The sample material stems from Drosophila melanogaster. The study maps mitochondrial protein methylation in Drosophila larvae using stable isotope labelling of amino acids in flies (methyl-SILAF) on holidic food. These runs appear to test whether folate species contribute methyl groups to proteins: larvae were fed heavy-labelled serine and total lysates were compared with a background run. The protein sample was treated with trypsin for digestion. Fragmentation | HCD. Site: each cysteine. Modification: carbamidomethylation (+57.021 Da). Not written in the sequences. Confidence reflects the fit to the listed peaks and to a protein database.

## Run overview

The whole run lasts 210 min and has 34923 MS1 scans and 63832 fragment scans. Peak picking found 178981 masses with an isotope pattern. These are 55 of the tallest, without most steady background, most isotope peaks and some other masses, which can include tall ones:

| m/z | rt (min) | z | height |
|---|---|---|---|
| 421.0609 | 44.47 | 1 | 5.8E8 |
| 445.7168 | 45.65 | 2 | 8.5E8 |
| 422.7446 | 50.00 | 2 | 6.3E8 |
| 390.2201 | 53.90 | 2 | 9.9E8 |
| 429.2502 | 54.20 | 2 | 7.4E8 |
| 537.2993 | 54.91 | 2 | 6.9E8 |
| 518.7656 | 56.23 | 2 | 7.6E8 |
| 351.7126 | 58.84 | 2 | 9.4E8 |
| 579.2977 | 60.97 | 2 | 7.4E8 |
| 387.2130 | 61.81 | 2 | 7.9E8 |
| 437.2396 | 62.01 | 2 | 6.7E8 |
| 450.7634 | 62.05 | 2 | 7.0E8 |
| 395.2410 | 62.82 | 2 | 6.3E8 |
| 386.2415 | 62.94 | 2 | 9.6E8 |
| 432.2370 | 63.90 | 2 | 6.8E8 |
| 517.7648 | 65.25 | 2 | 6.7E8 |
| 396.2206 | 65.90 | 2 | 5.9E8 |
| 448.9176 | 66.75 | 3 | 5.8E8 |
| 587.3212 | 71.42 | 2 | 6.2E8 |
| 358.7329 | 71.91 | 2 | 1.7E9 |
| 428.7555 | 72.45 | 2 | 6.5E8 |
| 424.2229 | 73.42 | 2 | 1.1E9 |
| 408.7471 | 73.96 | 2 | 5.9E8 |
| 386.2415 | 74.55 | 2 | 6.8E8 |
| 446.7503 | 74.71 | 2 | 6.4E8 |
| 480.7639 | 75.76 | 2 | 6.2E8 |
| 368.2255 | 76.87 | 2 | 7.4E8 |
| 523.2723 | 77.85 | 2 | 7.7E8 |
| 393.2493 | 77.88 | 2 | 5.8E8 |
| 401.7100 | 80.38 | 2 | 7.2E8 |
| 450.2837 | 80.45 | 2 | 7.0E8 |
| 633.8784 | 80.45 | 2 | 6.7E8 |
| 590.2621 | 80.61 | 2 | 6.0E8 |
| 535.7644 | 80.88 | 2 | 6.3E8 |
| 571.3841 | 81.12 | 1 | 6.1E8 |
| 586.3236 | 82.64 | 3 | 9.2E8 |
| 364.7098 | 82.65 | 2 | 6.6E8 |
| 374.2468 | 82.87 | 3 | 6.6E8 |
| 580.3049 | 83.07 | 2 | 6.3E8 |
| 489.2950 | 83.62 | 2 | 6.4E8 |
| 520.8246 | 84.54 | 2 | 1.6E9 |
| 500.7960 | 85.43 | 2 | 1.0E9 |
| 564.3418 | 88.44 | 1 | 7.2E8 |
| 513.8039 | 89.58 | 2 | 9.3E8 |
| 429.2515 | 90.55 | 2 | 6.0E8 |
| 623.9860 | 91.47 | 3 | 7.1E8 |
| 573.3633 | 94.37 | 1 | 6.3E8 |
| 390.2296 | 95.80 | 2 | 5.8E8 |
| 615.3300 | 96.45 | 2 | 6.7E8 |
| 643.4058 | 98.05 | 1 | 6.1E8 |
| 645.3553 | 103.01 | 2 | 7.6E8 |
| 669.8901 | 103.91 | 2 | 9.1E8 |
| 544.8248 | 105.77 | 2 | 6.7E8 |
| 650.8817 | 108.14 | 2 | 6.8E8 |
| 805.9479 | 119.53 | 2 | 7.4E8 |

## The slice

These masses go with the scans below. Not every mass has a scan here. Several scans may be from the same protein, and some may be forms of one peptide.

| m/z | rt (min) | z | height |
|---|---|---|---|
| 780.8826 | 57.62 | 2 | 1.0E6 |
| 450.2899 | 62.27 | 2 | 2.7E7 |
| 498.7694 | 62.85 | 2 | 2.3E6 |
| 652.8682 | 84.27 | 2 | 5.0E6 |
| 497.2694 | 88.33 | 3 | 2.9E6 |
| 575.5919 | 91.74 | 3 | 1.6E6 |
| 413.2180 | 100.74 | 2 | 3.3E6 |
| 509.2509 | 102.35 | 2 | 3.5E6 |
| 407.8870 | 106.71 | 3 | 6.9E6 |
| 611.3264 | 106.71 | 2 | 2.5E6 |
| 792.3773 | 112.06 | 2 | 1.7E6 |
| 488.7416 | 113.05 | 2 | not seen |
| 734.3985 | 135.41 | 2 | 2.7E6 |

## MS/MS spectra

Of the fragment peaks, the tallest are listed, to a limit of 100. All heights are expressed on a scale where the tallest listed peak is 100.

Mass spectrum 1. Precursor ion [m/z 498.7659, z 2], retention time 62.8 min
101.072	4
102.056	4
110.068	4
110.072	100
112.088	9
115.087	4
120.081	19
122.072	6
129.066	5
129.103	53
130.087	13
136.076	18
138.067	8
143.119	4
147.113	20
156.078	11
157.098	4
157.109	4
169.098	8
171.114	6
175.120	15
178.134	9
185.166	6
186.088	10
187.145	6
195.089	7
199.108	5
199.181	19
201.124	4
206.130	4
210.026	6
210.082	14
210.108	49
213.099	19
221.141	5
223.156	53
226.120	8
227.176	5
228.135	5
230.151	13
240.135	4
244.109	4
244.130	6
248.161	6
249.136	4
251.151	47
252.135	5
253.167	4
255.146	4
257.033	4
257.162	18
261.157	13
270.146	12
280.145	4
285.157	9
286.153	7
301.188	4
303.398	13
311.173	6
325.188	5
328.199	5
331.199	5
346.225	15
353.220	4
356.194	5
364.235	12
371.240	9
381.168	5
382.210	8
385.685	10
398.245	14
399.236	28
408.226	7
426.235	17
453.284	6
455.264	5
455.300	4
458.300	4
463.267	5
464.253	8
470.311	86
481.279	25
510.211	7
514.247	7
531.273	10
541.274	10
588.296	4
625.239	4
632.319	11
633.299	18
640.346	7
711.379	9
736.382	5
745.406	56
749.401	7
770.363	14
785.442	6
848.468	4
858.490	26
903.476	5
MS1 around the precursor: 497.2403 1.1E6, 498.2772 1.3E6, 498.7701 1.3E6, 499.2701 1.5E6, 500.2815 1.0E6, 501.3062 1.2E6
Peptide call: LLHGWENK
Certainty: 0.85
Marked peaks: 102.056 E immonium, 110.072 H immonium, 129.103 y1-H2O, 130.087 y1-NH3, 147.113 y1, 199.181 a2, 227.176 b2, 244.130 y2-NH3, 261.157 y2, 346.225 b3-H2O, 364.235 b3, 381.168 int. HGW, 385.685 y6(2+), 510.211 int. HGWE, 633.299 y5, 736.382 b6, 770.363 y6

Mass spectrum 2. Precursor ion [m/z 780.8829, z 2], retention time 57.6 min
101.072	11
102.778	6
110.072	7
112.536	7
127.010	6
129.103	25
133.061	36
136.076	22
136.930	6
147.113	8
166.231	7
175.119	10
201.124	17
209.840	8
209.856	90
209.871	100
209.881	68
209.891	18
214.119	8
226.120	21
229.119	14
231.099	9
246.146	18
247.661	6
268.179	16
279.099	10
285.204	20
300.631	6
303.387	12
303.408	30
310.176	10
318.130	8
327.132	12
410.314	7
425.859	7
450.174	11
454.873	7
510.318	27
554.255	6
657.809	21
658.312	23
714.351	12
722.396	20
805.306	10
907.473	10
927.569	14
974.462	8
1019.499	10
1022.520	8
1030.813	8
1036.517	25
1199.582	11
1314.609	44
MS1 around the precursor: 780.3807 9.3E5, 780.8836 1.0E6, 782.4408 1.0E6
Peptide call: unknown

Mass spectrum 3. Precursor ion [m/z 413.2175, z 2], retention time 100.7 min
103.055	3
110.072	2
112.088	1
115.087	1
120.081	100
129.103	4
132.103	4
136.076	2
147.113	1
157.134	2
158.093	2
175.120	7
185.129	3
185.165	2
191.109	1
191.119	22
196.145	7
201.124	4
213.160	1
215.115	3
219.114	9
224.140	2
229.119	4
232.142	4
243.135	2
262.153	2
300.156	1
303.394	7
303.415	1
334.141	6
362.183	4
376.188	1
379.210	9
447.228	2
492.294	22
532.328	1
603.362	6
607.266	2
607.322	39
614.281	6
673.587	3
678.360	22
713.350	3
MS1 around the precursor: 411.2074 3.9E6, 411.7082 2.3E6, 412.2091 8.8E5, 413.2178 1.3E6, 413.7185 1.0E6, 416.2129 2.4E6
Peptide call: FADLFGR
Certainty: 0.99
Marked peaks: 112.088 R-NH3 immonium, 120.081 F immonium, 158.093 y1-NH3, 175.120 y1, 191.119 a2, 201.124 int. DL-CO, 215.115 y2-NH3, 219.114 b2, 229.119 int. DL, 232.142 y2, 300.156 int. ADL, 334.141 b3, 362.183 y3-NH3, 376.188 int. DLF, 379.210 y3, 447.228 b4, 492.294 y4, 607.322 y5, 678.360 y6

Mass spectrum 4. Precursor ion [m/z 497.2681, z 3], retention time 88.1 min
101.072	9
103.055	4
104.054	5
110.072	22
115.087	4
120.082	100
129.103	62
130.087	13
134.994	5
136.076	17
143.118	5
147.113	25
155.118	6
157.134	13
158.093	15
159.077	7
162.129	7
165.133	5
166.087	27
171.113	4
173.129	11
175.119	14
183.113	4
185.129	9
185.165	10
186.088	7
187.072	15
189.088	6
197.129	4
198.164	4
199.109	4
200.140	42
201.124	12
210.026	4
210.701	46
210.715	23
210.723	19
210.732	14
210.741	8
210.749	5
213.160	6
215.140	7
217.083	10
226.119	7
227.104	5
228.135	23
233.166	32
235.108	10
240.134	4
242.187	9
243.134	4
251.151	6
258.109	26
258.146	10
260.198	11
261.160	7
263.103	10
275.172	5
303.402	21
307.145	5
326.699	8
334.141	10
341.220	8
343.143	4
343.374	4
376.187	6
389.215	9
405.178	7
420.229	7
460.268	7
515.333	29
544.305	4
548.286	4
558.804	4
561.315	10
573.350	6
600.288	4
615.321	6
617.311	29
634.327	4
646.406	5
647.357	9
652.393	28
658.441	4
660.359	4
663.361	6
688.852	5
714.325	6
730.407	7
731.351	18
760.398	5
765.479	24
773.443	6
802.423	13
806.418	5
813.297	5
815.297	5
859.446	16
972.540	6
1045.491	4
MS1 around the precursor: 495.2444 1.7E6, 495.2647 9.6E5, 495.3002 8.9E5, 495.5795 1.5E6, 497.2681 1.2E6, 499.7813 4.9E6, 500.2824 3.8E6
Peptide call: IFDAALKNPMNQK
Certainty: 0.99
Marked peaks: 101.072 Q immonium, 104.054 M immonium, 120.082 F immonium, 129.103 y1-H2O, 130.087 y1-NH3, 147.113 y1, 233.166 a2, 258.109 int. DAA, 258.146 y2-NH3, 261.160 b2, 275.172 y2, 334.141 int. FDA, 343.143 int. NPM, 376.187 b3, 389.215 y3, 405.178 int. FDAA, 600.288 y5-NH3, 615.321 y11(2+), 617.311 y5, 688.852 y12(2+), 714.325 y6-NH3, 731.351 y6, 859.446 y7, 972.540 y8

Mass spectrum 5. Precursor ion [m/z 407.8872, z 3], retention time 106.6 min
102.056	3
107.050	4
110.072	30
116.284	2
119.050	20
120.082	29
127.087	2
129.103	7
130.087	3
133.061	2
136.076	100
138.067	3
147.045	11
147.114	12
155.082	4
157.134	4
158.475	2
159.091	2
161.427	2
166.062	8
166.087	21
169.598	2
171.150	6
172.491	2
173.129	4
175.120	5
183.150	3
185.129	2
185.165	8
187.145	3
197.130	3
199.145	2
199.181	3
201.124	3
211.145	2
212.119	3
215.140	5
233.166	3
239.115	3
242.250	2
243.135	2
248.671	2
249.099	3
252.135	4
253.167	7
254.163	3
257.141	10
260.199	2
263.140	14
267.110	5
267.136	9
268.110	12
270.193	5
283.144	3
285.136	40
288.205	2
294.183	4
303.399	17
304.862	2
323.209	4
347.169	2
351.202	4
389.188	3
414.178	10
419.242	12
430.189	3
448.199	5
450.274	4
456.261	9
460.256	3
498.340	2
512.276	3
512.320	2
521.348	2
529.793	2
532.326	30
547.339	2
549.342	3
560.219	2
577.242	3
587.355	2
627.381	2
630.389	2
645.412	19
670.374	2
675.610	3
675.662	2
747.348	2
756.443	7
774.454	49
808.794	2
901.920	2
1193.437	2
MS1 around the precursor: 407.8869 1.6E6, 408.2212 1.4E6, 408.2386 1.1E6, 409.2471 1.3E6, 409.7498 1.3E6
Peptide call: YFHEILRPF
Certainty: 0.99
Marked peaks: 102.056 E immonium, 110.072 H immonium, 120.082 F immonium, 136.076 Y immonium, 166.087 y1, 215.140 int. EI-CO, 239.115 int. HE-CO, 243.135 int. EI, 249.099 int. HE-H2O, 254.163 int. RP, 257.141 int. FH-CO, 263.140 y2, 267.110 int. HE, 270.193 int. LR, 283.144 a2, 285.136 int. FH, 323.209 y5(2+), 414.178 int. FHE, 419.242 y3, 430.189 b3-H2O, 448.199 b3, 456.261 y7(2+), 512.320 int. EILR, 529.793 y8(2+), 532.326 y4, 577.242 b4, 645.412 y5, 756.443 y6-H2O, 774.454 y6

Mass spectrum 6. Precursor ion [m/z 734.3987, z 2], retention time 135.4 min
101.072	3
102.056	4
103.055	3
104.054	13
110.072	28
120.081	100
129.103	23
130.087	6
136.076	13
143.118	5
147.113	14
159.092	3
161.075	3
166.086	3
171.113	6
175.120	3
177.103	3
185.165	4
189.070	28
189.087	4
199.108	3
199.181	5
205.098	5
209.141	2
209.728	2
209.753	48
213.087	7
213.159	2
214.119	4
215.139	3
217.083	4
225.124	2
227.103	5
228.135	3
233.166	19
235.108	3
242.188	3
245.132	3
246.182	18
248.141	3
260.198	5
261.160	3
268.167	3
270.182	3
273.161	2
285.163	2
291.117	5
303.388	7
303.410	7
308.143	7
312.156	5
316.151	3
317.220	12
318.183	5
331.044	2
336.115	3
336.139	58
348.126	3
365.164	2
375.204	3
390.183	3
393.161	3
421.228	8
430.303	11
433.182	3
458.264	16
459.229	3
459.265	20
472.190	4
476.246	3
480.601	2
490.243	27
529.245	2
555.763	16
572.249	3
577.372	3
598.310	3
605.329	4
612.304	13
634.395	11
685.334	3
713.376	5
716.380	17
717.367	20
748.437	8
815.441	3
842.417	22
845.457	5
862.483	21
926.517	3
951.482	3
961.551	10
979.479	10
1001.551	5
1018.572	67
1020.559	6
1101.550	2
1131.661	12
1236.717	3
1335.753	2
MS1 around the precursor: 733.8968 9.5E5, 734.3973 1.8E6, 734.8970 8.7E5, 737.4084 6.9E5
Peptide call: MGFIGVNNGFLGLK isolated at M+1
Certainty: 0.99
Marked peaks: 104.054 M immonium, 120.081 F immonium, 129.103 y1-H2O, 130.087 y1-NH3, 143.118 int. IG-CO, 147.113 y1, 161.075 a2, 171.113 int. IG, 177.103 int. GF-CO, 189.070 b2, 205.098 int. GF, 214.119 int. VN, 233.166 int. FI-CO, 242.188 y2-H2O, 260.198 y2, 261.160 int. FI, 270.182 int. IGV, 308.143 a3, 317.220 y3, 318.183 int. GFI, 336.139 b3, 375.204 int. GFIG, 430.303 y4, 433.182 int. NNGF, 577.372 y5, 634.395 y6, 748.437 y7, 845.457 y8-NH3, 862.483 y8, 961.551 y9, 1001.551 y10-NH3, 1018.572 y10, 1131.661 y11, 1335.753 y13

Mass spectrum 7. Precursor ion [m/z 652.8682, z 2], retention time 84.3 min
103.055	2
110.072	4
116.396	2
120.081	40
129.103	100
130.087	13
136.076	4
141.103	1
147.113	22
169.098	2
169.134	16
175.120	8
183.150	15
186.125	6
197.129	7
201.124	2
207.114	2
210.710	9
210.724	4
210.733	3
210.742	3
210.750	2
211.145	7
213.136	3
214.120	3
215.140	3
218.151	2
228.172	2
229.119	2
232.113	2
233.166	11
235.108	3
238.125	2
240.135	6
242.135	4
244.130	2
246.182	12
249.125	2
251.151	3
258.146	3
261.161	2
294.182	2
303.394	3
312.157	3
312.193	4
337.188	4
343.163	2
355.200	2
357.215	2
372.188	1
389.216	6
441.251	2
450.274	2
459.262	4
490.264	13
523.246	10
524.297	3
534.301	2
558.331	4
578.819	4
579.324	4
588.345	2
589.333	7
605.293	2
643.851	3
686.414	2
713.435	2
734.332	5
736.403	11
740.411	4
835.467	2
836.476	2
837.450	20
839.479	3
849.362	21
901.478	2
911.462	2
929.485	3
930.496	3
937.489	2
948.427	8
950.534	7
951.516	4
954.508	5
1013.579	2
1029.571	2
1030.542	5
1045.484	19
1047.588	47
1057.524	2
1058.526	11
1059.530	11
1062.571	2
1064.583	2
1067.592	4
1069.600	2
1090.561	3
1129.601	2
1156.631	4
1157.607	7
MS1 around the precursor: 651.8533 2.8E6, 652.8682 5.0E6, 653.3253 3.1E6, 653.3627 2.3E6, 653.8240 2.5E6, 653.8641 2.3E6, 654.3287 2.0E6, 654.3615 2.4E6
Peptide call: (ac)-SKPITFVTGNAK
Certainty: 0.99
Marked peaks: 120.081 F immonium, 129.103 y1-H2O, 130.087 y1-NH3, 147.113 y1, 201.124 y2-NH3, 218.151 y2, 240.135 b2-H2O, 258.146 b2, 294.182 int. PIT-H2O, 312.193 int. PIT, 337.188 b3-H2O, 355.200 b3, 372.188 y4-NH3, 389.216 y4, 450.274 b4-H2O, 459.262 int. PITF, 490.264 y5, 524.297 y10(2+), 558.331 int. PITFV, 588.345 y11(2+), 589.333 y6, 736.403 y7, 837.450 y8, 950.534 y9, 1029.571 y10-H2O, 1047.588 y10

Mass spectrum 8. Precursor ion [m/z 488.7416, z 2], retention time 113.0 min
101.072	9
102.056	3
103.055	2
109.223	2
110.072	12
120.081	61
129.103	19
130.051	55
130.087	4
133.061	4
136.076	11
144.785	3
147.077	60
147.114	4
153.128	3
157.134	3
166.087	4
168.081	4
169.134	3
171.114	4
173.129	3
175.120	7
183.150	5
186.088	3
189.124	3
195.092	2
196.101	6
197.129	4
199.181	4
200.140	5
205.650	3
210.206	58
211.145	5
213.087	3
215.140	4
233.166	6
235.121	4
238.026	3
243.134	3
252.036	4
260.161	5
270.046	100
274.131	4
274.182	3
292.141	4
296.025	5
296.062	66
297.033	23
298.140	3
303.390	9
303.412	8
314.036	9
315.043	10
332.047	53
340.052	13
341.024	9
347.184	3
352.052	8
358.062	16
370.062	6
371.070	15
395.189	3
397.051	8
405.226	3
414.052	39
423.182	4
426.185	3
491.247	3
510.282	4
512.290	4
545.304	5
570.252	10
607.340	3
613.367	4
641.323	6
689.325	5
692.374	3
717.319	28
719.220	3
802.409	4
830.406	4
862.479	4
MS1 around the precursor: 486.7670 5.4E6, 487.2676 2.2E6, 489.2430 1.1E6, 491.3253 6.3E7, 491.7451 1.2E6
Peptide call: GPHMFFIQ
Certainty: 0.95
Marked peaks: 101.072 Q immonium, 110.072 H immonium, 120.081 F immonium, 130.051 y1-NH3, 147.077 y1, 243.134 y2-NH3, 260.161 y2, 274.131 b3-H2O, 292.141 b3, 395.189 a4, 423.182 b4, 426.185 int. MFF, 570.252 b5, 689.325 a6, 717.319 b6, 802.409 a7, 830.406 b7

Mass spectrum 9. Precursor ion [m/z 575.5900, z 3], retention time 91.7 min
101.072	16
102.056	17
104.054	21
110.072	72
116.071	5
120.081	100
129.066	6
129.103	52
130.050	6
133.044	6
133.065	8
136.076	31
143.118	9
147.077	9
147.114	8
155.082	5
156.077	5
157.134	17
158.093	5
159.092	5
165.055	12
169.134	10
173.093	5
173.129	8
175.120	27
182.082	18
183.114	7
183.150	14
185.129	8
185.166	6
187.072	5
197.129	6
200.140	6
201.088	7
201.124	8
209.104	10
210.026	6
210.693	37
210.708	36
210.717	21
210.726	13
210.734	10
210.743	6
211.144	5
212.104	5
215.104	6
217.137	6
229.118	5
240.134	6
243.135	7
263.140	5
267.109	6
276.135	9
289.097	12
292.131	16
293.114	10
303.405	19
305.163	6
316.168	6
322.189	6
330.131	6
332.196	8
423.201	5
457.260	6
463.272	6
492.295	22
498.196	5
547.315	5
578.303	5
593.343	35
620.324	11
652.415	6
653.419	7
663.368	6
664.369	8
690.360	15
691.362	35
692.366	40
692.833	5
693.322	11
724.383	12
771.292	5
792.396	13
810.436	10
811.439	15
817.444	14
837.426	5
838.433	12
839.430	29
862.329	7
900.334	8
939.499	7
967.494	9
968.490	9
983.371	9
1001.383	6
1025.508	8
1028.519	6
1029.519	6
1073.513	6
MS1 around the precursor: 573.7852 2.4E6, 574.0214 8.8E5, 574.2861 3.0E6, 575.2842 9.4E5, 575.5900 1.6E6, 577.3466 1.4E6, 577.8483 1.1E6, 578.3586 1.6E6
Peptide call: SSDAHSGEETMTGLFR
Certainty: 0.99
Marked peaks: 102.056 E immonium, 104.054 M immonium, 110.072 H immonium, 120.081 F immonium, 147.077 a2, 158.093 y1-NH3, 175.120 y1, 305.163 y2-NH3, 322.189 y2, 492.295 y4, 498.196 b5, 593.343 y5, 724.383 y6, 771.292 b8, 900.334 b9, 983.371 b10-H2O, 1001.383 b10

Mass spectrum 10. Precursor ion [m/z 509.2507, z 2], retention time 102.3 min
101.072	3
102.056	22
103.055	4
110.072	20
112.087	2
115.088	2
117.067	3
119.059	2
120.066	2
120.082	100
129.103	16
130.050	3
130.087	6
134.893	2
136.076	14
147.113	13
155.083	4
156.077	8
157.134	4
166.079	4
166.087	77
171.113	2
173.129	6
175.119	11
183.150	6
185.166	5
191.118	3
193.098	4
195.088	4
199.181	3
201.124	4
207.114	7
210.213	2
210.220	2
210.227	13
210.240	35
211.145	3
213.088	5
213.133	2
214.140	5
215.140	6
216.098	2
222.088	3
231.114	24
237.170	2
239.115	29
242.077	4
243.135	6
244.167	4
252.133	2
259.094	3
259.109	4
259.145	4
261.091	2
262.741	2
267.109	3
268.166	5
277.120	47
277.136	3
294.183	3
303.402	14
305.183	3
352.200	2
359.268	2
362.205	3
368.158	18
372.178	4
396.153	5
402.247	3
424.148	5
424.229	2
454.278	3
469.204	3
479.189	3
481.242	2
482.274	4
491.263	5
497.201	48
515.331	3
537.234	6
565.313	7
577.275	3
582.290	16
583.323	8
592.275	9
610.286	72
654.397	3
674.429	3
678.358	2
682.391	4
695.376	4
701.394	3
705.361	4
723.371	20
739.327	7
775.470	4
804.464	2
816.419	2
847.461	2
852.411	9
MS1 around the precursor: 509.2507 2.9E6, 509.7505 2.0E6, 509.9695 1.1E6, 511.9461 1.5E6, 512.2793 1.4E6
Peptide call: THEEIIEF
Certainty: 0.98
Marked peaks: 102.056 E immonium, 110.072 H immonium, 120.082 F immonium, 166.087 y1, 215.140 int. EI-CO, 239.115 b2, 243.135 int. EI, 259.094 int. EE, 267.109 int. HE, 277.120 y2-H2O, 368.158 b3, 372.178 int. EEI, 396.153 int. HEE, 469.204 a4, 479.189 b4-H2O, 497.201 b4, 582.290 a5, 592.275 b5-H2O, 610.286 b5, 695.376 a6, 705.361 b6-H2O, 723.371 b6, 852.411 b7

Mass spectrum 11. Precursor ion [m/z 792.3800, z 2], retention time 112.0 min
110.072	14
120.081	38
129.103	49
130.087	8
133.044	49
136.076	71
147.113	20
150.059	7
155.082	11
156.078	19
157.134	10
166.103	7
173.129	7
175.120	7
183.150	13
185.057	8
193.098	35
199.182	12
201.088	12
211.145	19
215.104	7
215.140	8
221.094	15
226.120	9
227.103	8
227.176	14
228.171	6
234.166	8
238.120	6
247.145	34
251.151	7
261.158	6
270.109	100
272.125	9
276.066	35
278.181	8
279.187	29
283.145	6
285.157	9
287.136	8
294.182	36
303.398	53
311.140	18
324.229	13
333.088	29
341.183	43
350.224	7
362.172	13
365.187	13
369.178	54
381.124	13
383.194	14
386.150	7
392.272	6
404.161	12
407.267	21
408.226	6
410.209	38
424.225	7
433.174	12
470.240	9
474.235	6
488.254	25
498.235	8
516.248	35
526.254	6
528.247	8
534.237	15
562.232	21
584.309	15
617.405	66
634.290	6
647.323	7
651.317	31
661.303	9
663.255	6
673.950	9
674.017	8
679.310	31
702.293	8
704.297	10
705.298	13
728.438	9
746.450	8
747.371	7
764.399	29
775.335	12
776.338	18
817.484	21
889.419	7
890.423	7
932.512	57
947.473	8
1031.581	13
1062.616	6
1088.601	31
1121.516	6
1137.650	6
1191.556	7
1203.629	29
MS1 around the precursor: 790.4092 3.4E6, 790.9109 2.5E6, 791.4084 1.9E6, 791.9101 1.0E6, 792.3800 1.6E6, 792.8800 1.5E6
Peptide call: GYCDGVDAEPLIFK
Certainty: 0.99
Marked peaks: 120.081 F immonium, 129.103 y1-H2O, 130.087 y1-NH3, 133.044 C(cam) immonium, 136.076 Y immonium, 147.113 y1, 193.098 a2, 221.094 b2, 272.125 int. DGV, 294.182 y2, 324.229 int. PLI, 333.088 int. CDG, 381.124 b3, 407.267 y3, 617.405 y5, 728.438 y6-H2O, 746.450 y6, 817.484 y7, 932.512 y8, 1031.581 y9, 1088.601 y10, 1203.629 y11

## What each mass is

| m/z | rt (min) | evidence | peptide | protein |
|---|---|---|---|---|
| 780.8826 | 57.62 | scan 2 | unlabelled | - |
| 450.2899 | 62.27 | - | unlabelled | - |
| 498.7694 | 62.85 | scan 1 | LLHGWENK | CG8891 |
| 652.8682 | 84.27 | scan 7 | (ac)-SKPITFVTGNAK | CG8891 |
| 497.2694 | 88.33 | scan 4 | IFDAALKNPMNQK | Acox57D-p |
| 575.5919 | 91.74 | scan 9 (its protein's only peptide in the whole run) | SSDAHSGEETMTGLFR | SCaMC (rests on one peptide) |
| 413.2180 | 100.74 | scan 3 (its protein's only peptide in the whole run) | FADLFGR | Ugp (rests on one peptide) |
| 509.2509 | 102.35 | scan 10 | THEEIIEF | Acox57D-p |
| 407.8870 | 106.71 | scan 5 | YFHEILRPF | Acox57D-p |
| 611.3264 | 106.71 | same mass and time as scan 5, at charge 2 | YFHEILRPF | Acox57D-p |
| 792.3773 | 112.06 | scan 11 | GYCDGVDAEPLIFK | CG8891 |
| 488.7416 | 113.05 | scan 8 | GPHMFFIQ | Acox57D-p |
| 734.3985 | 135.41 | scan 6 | MGFIGVNNGFLGLK isolated at M+1 | Acox57D-p |

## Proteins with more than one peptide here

- Scans 1, 7 and 11: 3 peptides of Inosine triphosphate pyrophosphatase (CG8891, Q9VMW7). These scans cover residues 2-13, 98-105 and 114-127 of its 191 residues.
- Scans 4, 5, 6, 8 and 10: 5 peptides of Acyl-coenzyme A oxidase (Acox57D-p, Q7K0I0). These scans cover residues 67-74, 221-228, 250-263, 647-659 and 664-672 of its 677 residues.